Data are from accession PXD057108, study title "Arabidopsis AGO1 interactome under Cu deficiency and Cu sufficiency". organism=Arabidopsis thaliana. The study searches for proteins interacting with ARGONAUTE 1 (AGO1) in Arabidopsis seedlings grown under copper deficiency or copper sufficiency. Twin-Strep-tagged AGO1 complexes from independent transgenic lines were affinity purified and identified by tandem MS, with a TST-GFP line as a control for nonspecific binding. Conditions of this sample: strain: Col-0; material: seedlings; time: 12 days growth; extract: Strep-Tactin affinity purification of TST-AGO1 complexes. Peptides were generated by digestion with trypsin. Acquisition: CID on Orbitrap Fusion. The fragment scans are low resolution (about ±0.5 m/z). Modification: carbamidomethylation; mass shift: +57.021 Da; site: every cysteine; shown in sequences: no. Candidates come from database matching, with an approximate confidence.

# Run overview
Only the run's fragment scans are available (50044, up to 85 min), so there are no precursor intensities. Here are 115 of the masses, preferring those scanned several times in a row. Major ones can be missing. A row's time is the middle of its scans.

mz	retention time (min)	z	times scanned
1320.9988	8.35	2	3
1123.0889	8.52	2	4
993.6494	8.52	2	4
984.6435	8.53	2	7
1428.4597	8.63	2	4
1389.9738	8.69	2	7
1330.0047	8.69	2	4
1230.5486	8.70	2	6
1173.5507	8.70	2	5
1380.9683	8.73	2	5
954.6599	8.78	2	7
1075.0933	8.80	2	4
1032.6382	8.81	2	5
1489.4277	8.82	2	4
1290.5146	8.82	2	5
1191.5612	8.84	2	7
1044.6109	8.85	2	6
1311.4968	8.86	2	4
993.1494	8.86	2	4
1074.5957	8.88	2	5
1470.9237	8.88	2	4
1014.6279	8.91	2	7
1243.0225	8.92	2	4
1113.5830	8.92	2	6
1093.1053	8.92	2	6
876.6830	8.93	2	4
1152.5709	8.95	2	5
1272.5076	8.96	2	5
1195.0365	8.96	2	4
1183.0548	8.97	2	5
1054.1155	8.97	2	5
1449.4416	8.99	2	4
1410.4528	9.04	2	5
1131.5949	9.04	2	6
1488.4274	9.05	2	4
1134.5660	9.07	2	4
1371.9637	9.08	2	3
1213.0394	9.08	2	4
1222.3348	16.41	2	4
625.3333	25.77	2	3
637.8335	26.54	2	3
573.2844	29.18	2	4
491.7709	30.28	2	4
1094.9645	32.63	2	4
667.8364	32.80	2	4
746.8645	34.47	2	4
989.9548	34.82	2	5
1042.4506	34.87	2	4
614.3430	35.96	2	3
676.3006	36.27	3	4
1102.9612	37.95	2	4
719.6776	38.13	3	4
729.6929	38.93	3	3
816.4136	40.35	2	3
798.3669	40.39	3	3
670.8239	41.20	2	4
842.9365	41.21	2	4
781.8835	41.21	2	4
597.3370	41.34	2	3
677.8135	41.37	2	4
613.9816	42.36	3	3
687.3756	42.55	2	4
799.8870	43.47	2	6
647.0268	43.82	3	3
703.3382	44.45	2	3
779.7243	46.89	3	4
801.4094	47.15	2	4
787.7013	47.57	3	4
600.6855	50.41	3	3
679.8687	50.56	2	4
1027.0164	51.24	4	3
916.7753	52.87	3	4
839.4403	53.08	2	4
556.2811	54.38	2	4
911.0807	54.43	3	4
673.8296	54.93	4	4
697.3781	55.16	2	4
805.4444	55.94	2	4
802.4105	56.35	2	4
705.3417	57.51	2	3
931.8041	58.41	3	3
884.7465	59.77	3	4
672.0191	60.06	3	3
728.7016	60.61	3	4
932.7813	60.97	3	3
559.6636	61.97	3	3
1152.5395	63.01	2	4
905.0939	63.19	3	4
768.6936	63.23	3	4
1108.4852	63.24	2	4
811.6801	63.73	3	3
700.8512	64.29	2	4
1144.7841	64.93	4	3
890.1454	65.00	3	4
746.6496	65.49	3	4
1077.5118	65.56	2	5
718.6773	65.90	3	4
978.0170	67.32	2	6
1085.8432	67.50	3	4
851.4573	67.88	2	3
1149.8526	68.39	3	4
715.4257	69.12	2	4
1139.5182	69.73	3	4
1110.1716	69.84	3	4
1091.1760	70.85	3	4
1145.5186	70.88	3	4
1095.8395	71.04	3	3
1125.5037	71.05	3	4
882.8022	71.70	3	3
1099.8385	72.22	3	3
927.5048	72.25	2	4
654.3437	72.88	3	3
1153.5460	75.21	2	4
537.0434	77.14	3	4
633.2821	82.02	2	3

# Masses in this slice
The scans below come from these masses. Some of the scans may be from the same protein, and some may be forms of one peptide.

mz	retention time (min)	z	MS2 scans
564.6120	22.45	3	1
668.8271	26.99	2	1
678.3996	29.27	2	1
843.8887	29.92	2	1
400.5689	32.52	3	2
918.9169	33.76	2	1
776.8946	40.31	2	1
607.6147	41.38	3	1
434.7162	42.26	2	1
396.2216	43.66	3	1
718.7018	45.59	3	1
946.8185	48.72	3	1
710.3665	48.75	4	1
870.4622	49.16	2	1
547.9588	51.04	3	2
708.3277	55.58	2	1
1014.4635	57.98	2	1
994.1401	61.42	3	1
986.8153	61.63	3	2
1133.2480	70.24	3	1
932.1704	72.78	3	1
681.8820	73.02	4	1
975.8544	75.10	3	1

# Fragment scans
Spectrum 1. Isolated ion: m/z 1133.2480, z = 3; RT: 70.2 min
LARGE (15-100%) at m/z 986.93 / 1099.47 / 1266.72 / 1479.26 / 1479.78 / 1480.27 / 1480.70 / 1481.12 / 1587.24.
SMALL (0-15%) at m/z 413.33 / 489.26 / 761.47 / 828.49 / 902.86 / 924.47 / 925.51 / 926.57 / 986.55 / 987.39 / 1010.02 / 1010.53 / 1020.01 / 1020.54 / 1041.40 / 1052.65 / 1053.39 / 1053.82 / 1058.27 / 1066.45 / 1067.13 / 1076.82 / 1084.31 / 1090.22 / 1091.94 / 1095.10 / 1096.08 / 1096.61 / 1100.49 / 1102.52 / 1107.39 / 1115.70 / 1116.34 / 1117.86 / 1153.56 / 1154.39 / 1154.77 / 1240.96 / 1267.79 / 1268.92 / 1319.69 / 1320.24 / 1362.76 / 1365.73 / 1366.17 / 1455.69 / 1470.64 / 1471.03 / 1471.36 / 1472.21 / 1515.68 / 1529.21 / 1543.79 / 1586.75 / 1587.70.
Ion assignments: {"a4": 413.33, "y4": 489.26, "y7": 761.47, "y8": 924.47, "y8 isotope": 925.51, "y26+++": 986.93, "b18++": 1010.02, "y9": 1052.65, "y10": 1153.56, "y10 isotope": 1154.39, "y11": 1266.72, "y11 isotope": 1267.79, "y12-NH3": 1362.76, "y26++": 1479.26}
ID: LIDVPMSNCINSGINKVYILTQYNSASLNR, 90%
From: Glucose-1-phosphate adenylyltransferase large subunit 1, chloroplastic (ADG2, P55229)

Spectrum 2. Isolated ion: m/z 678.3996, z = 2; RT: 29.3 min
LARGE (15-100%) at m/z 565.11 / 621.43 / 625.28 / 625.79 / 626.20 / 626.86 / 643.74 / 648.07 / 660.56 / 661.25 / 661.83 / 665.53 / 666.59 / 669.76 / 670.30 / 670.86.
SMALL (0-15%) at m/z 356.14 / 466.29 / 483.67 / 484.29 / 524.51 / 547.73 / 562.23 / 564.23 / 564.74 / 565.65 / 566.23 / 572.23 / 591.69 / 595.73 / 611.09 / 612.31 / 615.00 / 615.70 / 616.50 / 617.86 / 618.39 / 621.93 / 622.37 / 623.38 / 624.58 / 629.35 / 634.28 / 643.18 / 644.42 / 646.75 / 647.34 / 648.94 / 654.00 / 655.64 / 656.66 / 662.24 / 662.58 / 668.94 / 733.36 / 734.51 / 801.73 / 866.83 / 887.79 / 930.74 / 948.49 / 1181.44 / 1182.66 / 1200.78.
Ion assignments: {"b3": 356.14, "y4": 466.29, "b5": 524.51, "y11++": 565.11, "b6": 623.38, "parent-H2O++": 669.76, "parent-NH3++": 670.30, "y7": 733.36, "y12-NH3": 1182.66}
ID: RAKPAVPIGGAYR, 90%
From: Glucose-1-phosphate adenylyltransferase large subunit 1, chloroplastic (ADG2, P55229)

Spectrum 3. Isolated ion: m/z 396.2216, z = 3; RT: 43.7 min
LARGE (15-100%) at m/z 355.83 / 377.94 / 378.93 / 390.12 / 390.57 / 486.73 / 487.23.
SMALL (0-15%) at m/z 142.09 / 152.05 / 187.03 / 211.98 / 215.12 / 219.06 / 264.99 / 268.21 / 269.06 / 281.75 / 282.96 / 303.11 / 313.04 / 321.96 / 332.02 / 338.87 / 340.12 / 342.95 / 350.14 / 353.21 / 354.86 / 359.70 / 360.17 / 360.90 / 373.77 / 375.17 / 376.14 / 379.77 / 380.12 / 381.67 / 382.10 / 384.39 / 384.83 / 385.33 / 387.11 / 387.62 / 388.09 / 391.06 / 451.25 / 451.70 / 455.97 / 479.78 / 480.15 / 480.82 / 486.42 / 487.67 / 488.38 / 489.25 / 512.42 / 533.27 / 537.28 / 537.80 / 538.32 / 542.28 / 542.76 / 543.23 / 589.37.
Ion assignments: {"b2": 215.12, "y6++": 377.94, "b7-H2O++": 378.93, "b7++": 387.62, "parent-H2O+++": 390.57, "y8++": 486.73, "y9++": 537.28}
ID: LTAFELVHEK, 90%
From: Methylthioribose-1-phosphate isomerase (At2g05830, Q9ZUG4)

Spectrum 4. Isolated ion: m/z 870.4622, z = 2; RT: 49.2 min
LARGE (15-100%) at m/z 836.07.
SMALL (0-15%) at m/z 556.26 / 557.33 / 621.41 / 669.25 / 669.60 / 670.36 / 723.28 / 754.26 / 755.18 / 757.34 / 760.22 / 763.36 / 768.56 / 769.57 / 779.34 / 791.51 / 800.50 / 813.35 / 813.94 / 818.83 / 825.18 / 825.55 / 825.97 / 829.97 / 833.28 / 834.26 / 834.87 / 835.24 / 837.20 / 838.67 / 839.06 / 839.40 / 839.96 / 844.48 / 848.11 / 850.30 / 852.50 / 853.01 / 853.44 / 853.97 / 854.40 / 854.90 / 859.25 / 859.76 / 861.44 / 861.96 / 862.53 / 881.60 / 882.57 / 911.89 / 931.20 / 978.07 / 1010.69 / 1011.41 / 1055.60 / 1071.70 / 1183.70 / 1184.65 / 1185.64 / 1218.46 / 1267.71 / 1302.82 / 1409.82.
Ion assignments: {"y5": 556.26, "y5 isotope": 557.33, "y6": 669.60, "y7": 768.56, "y8": 881.60, "y9": 1010.69, "b9": 1071.70, "b10": 1184.65, "b10 isotope": 1185.64, "y11": 1267.71}
ID: DVEEEKEIVLPNGIR, 90%
From: Peptidyl-prolyl cis-trans isomerase FKBP17-2, chloroplastic (FKBP17-2, Q9LDY5)

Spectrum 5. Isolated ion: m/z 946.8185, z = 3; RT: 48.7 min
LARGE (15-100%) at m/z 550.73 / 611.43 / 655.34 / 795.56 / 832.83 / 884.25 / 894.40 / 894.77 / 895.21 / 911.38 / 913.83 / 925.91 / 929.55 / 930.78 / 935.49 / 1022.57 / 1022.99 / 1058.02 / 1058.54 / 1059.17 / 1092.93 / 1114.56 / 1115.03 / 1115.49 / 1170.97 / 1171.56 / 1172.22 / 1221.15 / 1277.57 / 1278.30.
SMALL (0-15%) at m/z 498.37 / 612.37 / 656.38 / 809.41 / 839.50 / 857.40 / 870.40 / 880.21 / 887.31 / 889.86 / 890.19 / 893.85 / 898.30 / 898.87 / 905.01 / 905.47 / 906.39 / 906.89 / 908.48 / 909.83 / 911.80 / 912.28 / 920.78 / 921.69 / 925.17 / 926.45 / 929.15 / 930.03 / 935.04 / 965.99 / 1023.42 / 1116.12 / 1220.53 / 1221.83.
Ion assignments: {"b5": 498.37, "y9++": 550.73, "b6": 611.43, "b6 isotope": 612.37, "y5": 655.34, "y5 isotope": 656.38, "b8": 795.56, "y7-H2O": 839.50, "y7 or y15++": 857.40, "b17++": 870.40, "y8-H2O": 926.45, "y18++": 1022.57, "y19++": 1058.02, "b21++": 1092.93, "y20++": 1114.56, "y21++": 1171.56, "y22++": 1220.53, "y23++": 1277.57}
ID: VGKNVIIANSEGIQEADRSSDGFYIR, 90%
From: Glucose-1-phosphate adenylyltransferase large subunit 1, chloroplastic (ADG2, P55229)

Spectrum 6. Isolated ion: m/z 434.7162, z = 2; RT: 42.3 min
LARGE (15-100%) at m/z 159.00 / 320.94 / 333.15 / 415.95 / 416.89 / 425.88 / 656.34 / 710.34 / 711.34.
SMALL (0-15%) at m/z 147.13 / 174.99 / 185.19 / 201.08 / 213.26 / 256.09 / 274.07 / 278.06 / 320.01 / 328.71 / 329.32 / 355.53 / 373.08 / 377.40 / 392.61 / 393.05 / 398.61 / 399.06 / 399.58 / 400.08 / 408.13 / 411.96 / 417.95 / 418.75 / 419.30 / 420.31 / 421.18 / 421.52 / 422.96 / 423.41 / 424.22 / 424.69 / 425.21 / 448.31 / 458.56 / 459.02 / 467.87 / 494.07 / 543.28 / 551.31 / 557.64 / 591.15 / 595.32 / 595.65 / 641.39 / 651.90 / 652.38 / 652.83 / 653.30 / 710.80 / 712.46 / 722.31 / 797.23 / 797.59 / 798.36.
Ion assignments: {"y1": 147.13, "b2": 159.00, "b3-H2O": 256.09, "b3": 274.07, "y2": 278.06, "y7++": 399.06, "parent-H2O++": 425.88, "y4": 448.31, "b6": 591.15, "y5": 595.32, "y6": 710.34, "b7": 722.31}
ID: ASDFGLMK, 99%
From: Glucose-1-phosphate adenylyltransferase large subunit 1, chloroplastic (ADG2, P55229)

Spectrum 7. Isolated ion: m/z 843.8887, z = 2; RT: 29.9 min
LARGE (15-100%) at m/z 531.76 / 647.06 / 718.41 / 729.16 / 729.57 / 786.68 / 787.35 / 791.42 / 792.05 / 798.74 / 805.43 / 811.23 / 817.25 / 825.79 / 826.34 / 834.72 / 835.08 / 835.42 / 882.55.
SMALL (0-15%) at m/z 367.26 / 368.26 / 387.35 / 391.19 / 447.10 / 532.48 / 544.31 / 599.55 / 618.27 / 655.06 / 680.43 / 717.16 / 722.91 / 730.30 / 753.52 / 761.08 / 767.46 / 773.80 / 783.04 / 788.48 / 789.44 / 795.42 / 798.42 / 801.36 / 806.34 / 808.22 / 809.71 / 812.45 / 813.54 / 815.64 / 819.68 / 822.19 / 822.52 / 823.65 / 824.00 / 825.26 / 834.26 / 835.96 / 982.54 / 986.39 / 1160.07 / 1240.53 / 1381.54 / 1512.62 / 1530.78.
Ion assignments: {"a3": 367.26, "y4": 447.10, "y9++": 531.76, "y5-NH3": 544.31, "y11++": 647.06, "y7-H2O": 787.35, "y7-H2O isotope": 788.48, "y7": 805.43, "y7 isotope": 806.34, "parent-H2O++": 834.72, "b7": 882.55, "b10": 1240.53, "b13": 1512.62}
ID: AYCTETRPFNQGSR, 90%
From: Methylthioribose-1-phosphate isomerase (At2g05830, Q9ZUG4)

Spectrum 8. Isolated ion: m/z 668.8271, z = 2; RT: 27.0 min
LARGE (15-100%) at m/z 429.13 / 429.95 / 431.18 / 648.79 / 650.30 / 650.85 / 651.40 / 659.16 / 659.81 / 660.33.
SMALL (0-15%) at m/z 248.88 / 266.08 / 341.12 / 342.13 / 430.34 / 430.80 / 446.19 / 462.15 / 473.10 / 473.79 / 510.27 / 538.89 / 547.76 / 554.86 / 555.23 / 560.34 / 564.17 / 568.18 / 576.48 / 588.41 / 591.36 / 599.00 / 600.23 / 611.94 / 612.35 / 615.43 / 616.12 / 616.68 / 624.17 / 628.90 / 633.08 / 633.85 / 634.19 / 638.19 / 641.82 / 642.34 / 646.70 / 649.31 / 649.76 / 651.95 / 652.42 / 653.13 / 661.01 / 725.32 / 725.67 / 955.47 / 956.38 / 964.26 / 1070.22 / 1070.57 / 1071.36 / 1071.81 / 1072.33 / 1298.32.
Ion assignments: {"y10-H2O++": 538.89, "y10++": 547.76, "y6": 588.41, "b5": 612.35, "parent-H2O++": 659.81, "y7": 725.32}
ID: ELMHTHGGLGER, 90%
From: Methylthioribose-1-phosphate isomerase (At2g05830, Q9ZUG4)

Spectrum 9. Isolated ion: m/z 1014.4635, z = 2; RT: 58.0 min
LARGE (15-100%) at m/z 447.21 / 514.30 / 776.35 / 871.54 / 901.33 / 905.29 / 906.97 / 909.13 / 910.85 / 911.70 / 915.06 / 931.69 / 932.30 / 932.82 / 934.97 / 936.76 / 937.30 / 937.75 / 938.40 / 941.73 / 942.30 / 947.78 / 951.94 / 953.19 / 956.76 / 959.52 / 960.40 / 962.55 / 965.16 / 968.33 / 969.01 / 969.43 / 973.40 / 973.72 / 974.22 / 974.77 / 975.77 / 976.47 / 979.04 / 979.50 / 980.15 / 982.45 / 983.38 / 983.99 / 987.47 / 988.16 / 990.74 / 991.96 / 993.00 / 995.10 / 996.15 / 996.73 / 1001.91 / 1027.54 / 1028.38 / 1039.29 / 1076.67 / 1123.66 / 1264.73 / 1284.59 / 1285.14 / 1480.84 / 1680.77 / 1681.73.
Ion assignments: {"y4": 447.21, "y7": 776.35, "y8": 905.29, "y17++": 979.04, "a9": 982.45, "b10": 1123.66, "y11": 1264.73, "y13": 1480.84, "y15": 1680.77, "y15 isotope": 1681.73}
ID: AYIEASEDMLEDDVVSNK, 85%
From: Methylthioribose-1-phosphate isomerase (At2g05830, Q9ZUG4)

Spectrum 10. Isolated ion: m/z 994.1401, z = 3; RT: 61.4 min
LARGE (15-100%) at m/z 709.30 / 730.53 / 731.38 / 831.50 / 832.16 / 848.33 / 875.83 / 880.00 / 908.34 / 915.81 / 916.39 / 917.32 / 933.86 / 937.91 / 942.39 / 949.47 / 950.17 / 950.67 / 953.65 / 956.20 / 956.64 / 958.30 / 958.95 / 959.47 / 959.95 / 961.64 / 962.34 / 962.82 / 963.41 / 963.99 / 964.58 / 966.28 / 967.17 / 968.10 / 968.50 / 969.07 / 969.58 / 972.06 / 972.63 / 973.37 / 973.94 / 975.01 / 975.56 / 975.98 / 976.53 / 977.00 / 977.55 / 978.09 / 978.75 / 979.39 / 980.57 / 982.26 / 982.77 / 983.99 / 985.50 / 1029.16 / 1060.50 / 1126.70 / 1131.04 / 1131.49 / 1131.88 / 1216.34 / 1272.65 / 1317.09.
Ion assignments: {"y7": 730.53, "y7 isotope": 731.38, "y8": 831.50, "y27+++ or b18-H2O++": 916.39, "y9": 959.47, "y20++": 1029.16, "y10": 1060.50, "y22++": 1131.04, "y24++": 1216.34}
ID: AYNSNGLGFGDGYVEVLAATQTPGESGKR + a sodium ion in place of a proton (+21.982 Da) (site open), 40%
From: Glucose-1-phosphate adenylyltransferase large subunit 1, chloroplastic (ADG2, P55229), if the peptide is right

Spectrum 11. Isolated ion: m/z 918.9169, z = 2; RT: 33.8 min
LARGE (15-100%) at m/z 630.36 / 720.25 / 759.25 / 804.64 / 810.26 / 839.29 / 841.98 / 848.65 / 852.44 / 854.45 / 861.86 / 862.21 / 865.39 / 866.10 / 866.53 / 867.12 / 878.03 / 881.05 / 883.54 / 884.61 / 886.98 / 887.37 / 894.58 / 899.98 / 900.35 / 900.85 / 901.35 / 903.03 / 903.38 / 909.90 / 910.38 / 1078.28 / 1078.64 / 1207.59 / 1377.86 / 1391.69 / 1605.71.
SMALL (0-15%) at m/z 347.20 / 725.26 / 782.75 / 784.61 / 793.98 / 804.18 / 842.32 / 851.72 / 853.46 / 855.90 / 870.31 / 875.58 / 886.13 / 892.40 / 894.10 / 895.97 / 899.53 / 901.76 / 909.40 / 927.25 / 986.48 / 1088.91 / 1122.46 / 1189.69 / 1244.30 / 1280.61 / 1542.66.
Ion assignments: {"y3": 347.20, "b6": 630.36, "y16++": 883.54, "parent-H2O++": 909.90, "y10": 1078.64, "y11": 1207.59, "y13": 1391.69, "b15": 1605.71}
ID: AMKDAIEGM(+15.99)NGQDLDGR, 90%
From: Glycine-rich RNA-binding protein 7 (RBG7, Q03250)

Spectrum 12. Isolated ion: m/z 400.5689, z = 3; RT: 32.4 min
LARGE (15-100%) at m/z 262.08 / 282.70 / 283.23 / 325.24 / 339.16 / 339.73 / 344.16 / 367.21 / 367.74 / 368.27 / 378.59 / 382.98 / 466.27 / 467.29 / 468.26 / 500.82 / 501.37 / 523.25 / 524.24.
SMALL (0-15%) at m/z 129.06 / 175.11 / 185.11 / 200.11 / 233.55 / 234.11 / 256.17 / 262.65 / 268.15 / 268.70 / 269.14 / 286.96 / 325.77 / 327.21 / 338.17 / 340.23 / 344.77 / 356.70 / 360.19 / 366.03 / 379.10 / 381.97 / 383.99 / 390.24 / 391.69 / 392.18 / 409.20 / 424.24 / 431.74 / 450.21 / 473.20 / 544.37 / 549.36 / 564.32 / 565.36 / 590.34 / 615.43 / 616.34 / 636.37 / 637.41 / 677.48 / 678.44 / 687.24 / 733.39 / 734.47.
Relative to scan 2, this peptide measures about 156.10 Da lighter. Recurring here: scan 2's y4 and y7. Shifted by that mass: scan 2's b3 to 200.11 (b2 here), b6 to 467.29 (b5 here).
Ion assignments: {"y1": 175.11, "b2": 200.11, "y5++": 262.08, "b6++": 282.70, "y2": 338.17, "b7++": 339.16, "y7++": 367.21, "y3-NH3": 392.18, "y3": 409.20, "b10++": 431.74, "b5-NH3": 450.21, "y4": 466.27, "b5": 467.29, "b5 isotope": 468.26, "y10++": 500.82, "y5": 523.25, "y5 isotope": 524.24, "b6": 564.32, "b6 isotope": 565.36, "y6": 636.37, "y6 isotope": 637.41, "b7": 677.48, "b7 isotope": 678.44, "y7": 733.39, "b8": 734.47}
ID: AKPAVPIGGAYR, 99%
From: Glucose-1-phosphate adenylyltransferase large subunit 1, chloroplastic (ADG2, P55229)

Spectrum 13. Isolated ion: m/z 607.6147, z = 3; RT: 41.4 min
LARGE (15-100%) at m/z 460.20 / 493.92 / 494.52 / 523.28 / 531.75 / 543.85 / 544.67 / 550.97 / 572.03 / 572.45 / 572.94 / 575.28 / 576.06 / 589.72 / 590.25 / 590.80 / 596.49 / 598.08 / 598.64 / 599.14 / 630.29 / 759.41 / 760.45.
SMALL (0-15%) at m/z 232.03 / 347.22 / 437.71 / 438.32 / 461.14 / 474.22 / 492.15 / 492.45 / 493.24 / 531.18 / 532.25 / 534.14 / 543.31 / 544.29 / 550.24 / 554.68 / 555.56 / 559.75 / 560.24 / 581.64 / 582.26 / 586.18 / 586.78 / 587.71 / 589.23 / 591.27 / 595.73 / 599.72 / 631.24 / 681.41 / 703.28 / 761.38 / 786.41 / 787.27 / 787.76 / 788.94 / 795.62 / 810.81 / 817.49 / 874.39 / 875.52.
Ion assignments: {"y3": 347.22, "y8++": 437.71, "y4": 460.20, "b9++": 474.22, "b11++": 559.75, "y5": 575.28, "y11++": 596.49, "b6": 630.29, "b6 isotope": 631.24, "b13++": 681.41, "y6": 703.28, "b7": 759.41, "y7": 760.45, "y7 isotope": 761.38, "b15++": 795.62, "y8": 874.39}
ID: AMKDAIEGMNGQDLDGR, 99%
From: Glycine-rich RNA-binding protein 7 (RBG7, Q03250)

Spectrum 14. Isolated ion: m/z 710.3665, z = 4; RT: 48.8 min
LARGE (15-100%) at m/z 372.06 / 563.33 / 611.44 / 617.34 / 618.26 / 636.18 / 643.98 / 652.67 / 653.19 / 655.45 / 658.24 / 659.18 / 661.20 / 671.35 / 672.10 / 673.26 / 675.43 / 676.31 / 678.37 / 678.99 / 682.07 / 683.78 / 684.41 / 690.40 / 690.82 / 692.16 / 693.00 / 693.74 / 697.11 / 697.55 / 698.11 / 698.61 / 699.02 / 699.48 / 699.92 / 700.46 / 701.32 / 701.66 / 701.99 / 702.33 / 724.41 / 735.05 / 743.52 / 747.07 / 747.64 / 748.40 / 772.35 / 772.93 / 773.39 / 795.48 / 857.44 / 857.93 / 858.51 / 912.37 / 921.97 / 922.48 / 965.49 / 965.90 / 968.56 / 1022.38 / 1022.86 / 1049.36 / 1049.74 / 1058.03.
The same neutral mass as scan 5, in a different charge state and at about the same time. Shared peaks include that scan's b6, b8, y5, y18++ and y19++.
Ion assignments: {"b11++": 563.33, "b6": 611.44, "y11++ or y17+++": 643.98, "y5": 655.45, "b7": 724.41, "y13++": 772.35, "b8": 795.48, "y7": 857.44, "y16++": 921.97, "y17++": 965.90, "y18++": 1022.86, "y19++": 1058.03}
ID: VGKNVIIANSEGIQEADRSSDGFYIR, 90%
From: Glucose-1-phosphate adenylyltransferase large subunit 1, chloroplastic (ADG2, P55229)

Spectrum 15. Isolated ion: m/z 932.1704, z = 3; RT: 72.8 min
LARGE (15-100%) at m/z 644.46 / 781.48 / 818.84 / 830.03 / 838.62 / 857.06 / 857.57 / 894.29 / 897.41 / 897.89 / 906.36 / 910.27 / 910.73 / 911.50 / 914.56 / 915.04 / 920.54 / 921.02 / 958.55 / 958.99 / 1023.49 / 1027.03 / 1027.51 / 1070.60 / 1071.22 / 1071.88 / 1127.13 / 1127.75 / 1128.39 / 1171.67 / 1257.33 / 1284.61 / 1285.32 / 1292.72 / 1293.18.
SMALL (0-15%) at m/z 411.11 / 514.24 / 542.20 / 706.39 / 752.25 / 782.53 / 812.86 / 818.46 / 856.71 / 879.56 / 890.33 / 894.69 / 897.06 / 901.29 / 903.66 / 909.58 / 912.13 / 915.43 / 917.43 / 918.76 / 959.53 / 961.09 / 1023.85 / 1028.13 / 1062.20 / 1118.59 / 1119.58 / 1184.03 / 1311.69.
Ion assignments: {"b5": 542.20, "y6": 644.46, "y7": 781.48, "y7 isotope": 782.53, "b15++": 830.03, "y23+++": 857.06, "b8": 879.56, "y24+++": 894.69, "y8": 910.73, "y17++": 958.55, "b10 or y9": 1023.49, "y18++": 1027.51, "y19++": 1070.60, "y20++": 1127.13, "y21++": 1184.03, "y23++": 1284.61}
ID: LIDSIISHGSFLTNCLIEHSIVGIR, 99%
From: Glucose-1-phosphate adenylyltransferase large subunit 1, chloroplastic (ADG2, P55229)

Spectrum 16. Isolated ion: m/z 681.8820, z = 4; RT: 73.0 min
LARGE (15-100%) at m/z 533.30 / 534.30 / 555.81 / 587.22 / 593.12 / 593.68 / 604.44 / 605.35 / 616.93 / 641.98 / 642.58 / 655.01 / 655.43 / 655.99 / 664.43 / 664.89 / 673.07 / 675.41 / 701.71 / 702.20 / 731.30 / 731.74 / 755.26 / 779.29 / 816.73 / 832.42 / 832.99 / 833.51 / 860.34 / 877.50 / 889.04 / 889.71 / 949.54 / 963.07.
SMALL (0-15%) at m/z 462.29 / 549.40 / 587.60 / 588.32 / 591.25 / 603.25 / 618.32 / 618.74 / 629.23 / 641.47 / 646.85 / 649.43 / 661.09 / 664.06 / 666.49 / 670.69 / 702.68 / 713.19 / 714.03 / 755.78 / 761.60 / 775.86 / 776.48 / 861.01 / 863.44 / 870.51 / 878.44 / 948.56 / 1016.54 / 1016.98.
Ion assignments: {"y4": 462.29, "y5": 533.30, "b16+++": 593.12, "y6": 604.44, "y6 isotope": 605.35, "b17+++": 616.93, "b11++": 641.47, "b18+++": 655.43, "y7 or b6": 675.41, "y16++": 779.29, "b24+++": 816.73, "b15++": 832.42, "y9": 877.50, "y9 isotope": 878.44, "b16++": 889.04, "y10": 948.56}
ID: LTAFELVHEKIPATLIADSAAAALMK, 99%
From: Methylthioribose-1-phosphate isomerase (At2g05830, Q9ZUG4)

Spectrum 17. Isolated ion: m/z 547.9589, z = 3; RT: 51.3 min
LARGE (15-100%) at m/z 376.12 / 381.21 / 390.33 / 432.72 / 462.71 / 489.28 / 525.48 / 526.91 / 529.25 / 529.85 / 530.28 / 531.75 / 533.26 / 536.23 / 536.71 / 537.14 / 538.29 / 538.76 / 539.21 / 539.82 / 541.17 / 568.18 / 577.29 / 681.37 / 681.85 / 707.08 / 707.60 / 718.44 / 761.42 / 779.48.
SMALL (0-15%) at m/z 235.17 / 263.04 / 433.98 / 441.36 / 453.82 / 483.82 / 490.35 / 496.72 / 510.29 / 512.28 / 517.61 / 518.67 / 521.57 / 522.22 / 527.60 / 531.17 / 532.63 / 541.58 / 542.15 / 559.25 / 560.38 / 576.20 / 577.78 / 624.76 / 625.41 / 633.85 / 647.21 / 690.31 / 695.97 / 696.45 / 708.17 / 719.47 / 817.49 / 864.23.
Ion assignments: {"a2": 235.17, "b2": 263.04, "y7++": 381.21, "b7++": 441.36, "y8++": 462.71, "y4 or b4": 489.28, "y9++": 526.91, "y5": 560.38, "y10++ or b10++": 577.29, "y11++": 633.85, "b6": 718.44, "b6 isotope": 719.47, "y7": 761.42}
ID: VYILTQYNSASLNR, 99%
From: Glucose-1-phosphate adenylyltransferase large subunit 1, chloroplastic (ADG2, P55229)

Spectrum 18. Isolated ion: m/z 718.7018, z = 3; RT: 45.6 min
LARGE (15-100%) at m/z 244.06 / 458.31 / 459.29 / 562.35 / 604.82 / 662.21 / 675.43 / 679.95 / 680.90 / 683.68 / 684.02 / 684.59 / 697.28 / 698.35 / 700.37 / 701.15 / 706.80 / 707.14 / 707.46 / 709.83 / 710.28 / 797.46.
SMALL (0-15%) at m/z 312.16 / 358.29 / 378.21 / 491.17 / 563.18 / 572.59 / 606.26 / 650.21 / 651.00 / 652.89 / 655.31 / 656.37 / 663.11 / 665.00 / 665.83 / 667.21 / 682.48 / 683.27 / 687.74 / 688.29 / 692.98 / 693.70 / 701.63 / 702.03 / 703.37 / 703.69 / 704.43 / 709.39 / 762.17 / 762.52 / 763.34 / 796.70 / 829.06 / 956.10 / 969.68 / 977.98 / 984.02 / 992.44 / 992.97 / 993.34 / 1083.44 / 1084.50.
Ion assignments: {"y3": 378.21, "y4": 491.17, "y5": 562.35, "y5 isotope": 563.18, "y6": 675.43, "b8-H2O": 698.35, "y7": 762.52, "y19++": 992.44, "y10": 1083.44, "y10 isotope": 1084.50}
ID: VASNGDTANKIGTYSLALCAK, 90%
From: Methylthioribose-1-phosphate isomerase (At2g05830, Q9ZUG4)

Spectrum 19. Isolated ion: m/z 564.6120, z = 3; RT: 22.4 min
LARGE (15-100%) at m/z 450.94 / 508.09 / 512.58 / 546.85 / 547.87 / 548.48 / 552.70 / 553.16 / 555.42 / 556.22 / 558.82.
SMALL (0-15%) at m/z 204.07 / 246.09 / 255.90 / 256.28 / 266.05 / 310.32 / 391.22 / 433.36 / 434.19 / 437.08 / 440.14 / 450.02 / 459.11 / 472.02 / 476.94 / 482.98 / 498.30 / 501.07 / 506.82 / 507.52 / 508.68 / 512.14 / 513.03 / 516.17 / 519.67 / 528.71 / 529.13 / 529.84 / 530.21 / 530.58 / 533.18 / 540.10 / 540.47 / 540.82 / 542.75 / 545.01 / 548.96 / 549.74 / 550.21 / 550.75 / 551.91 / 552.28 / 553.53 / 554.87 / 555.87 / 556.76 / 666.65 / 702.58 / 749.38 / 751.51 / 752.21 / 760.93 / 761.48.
Ion assignments: {"y2": 204.07, "y4": 433.36, "y7": 749.38}
ID: TASTPTGGGAAASTQQTGK, 90%
From: Zinc finger CCCH domain-containing protein 16 (CG1, Q9FWS3)

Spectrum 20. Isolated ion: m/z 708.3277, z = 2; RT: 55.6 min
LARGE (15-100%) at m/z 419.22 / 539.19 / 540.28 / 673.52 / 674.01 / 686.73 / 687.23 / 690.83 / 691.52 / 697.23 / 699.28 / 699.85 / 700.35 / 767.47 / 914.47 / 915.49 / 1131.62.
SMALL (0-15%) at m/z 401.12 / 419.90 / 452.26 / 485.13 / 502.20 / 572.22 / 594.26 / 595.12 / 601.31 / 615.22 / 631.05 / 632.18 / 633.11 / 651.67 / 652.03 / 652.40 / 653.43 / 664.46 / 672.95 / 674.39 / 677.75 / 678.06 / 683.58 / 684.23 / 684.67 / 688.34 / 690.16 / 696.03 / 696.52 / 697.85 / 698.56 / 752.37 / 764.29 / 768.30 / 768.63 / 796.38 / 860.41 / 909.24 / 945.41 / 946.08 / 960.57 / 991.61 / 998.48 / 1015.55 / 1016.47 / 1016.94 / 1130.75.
Ion assignments: {"b4": 401.12, "y4": 452.26, "b5-NH3": 485.13, "b5": 502.20, "y5": 539.19, "y6": 652.40, "parent-H2O++": 699.28, "b7": 764.29, "y7": 767.47, "y7 isotope": 768.30, "y8": 914.47, "y8 isotope": 915.49, "y9-NH3": 998.48, "y9": 1015.55, "y9 isotope": 1016.47}
ID: NGNDTFDISSFAK, 99%
From: Methylthioribose-1-phosphate isomerase (At2g05830, Q9ZUG4)

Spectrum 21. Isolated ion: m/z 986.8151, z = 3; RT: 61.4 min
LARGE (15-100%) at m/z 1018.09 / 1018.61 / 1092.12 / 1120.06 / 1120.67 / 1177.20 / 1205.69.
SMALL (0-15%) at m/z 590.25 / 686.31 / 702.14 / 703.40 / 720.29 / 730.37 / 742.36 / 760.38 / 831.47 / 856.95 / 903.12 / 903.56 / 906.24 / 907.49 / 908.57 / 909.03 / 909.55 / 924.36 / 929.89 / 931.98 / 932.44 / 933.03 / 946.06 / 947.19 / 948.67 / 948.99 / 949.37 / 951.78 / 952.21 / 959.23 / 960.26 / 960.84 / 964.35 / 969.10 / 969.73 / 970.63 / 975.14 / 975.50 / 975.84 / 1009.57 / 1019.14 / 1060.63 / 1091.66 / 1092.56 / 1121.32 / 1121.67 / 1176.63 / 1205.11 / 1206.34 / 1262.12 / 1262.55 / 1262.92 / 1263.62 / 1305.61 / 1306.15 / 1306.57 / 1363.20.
Ion assignments: {"b6-NH3": 590.25, "b7-NH3": 703.40, "b7": 720.29, "y7": 730.37, "y8": 831.47, "y17++": 903.56, "b9-NH3": 907.49, "b9-NH3 isotope": 908.57, "b9": 924.36, "y18++": 931.98, "y20++": 1018.09, "y10": 1060.63, "y21++": 1091.66, "y22++": 1120.06, "y23++": 1176.63, "y24++": 1205.11, "y25++": 1262.12, "y26++": 1305.61}
ID: AYNSNGLGFGDGYVEVLAATQTPGESGKR, 90%
From: Glucose-1-phosphate adenylyltransferase large subunit 1, chloroplastic (ADG2, P55229)

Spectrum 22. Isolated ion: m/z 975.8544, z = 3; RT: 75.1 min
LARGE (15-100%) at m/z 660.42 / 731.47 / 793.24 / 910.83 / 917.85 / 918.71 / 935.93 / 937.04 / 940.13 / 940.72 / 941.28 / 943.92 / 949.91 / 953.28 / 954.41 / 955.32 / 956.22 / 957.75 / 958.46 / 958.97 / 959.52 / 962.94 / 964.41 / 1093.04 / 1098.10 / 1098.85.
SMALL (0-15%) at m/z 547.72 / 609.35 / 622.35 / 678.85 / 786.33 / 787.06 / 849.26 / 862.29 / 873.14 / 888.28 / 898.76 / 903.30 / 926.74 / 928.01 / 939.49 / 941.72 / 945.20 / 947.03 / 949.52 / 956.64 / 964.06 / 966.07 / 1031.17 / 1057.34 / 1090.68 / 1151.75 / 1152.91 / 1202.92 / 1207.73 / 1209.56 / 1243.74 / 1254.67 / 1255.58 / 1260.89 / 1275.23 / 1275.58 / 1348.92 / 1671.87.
Ion assignments: {"y6": 660.42, "y7": 731.47, "y17++": 910.83, "y9": 957.75, "y18++": 958.97, "b21++": 1098.10, "y12": 1254.67, "y12 isotope": 1255.58, "b25++": 1275.23, "b16": 1671.87}
ID: IAAPGISVWNPAFDMTPAELIAGIITEK, 90%
From: Methylthioribose-1-phosphate isomerase (At2g05830, Q9ZUG4)

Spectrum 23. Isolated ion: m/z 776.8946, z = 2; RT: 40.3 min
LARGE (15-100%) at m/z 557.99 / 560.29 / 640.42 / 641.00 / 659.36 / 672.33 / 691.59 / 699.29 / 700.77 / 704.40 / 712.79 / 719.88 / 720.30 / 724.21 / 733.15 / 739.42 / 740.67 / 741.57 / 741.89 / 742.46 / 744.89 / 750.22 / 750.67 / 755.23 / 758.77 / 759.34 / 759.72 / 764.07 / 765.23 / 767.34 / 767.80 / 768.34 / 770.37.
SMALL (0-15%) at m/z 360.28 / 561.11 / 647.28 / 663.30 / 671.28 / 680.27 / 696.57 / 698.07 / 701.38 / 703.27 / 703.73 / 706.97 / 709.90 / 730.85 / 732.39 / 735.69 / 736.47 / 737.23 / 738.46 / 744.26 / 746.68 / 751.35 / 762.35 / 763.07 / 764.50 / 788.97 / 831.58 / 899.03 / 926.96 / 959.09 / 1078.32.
Ion assignments: {"y3": 360.28, "y11++": 640.42, "y12++": 698.07, "y6": 703.27, "b7-H2O": 704.40, "y13++": 741.57, "parent-H2O++": 767.80, "y7": 831.58}
ID: ASDFGLMKIDDKGR, 99%
From: Glucose-1-phosphate adenylyltransferase large subunit 1, chloroplastic (ADG2, P55229)

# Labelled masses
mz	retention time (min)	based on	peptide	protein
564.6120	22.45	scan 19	TASTPTGGGAAASTQQTGK	CG1
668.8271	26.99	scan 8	ELMHTHGGLGER	At2g05830
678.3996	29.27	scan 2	RAKPAVPIGGAYR	ADG2
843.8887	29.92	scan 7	AYCTETRPFNQGSR	At2g05830
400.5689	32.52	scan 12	AKPAVPIGGAYR	ADG2
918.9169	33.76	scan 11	AMKDAIEGM(+15.99)NGQDLDGR	RBG7
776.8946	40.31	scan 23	ASDFGLMKIDDKGR	ADG2
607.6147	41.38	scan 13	AMKDAIEGMNGQDLDGR	RBG7
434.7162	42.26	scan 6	ASDFGLMK	ADG2
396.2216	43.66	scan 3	LTAFELVHEK	At2g05830
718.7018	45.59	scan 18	VASNGDTANKIGTYSLALCAK	At2g05830
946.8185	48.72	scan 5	VGKNVIIANSEGIQEADRSSDGFYIR	ADG2
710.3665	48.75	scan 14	VGKNVIIANSEGIQEADRSSDGFYIR	ADG2
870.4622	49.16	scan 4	DVEEEKEIVLPNGIR	FKBP17-2
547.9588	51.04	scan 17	VYILTQYNSASLNR	ADG2
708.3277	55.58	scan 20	NGNDTFDISSFAK	At2g05830
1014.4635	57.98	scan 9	AYIEASEDMLEDDVVSNK	At2g05830
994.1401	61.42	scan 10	AYNSNGLGFGDGYVEVLAATQTPGESGKR and a sodium ion in place of a proton (+21.982 Da), position not fixed by the fragments (only a guess)	ADG2, if the peptide is right
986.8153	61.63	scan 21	AYNSNGLGFGDGYVEVLAATQTPGESGKR	ADG2
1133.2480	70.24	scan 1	LIDVPMSNCINSGINKVYILTQYNSASLNR	ADG2
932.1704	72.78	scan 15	LIDSIISHGSFLTNCLIEHSIVGIR	ADG2
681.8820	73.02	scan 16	LTAFELVHEKIPATLIADSAAAALMK	At2g05830
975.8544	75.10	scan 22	IAAPGISVWNPAFDMTPAELIAGIITEK	At2g05830

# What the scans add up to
- Scans 1, 2, 5, 6, 12, 14, 15, 17, 21 and 23: 9 peptides of Glucose-1-phosphate adenylyltransferase large subunit 1, chloroplastic (ADG2, P55229). These scans cover residues 110-152, 157-185, 251-264, 399-423 and 479-504 of its 522 residues. Scan 10 may belong here too.
- Scans 3, 7, 8, 9, 16, 18, 20 and 22: 8 peptides of Methylthioribose-1-phosphate isomerase (At2g05830, Q9ZUG4). These scans cover residues 130-147, 202-241, 255-275, 309-348 and 354-366 of its 374 residues.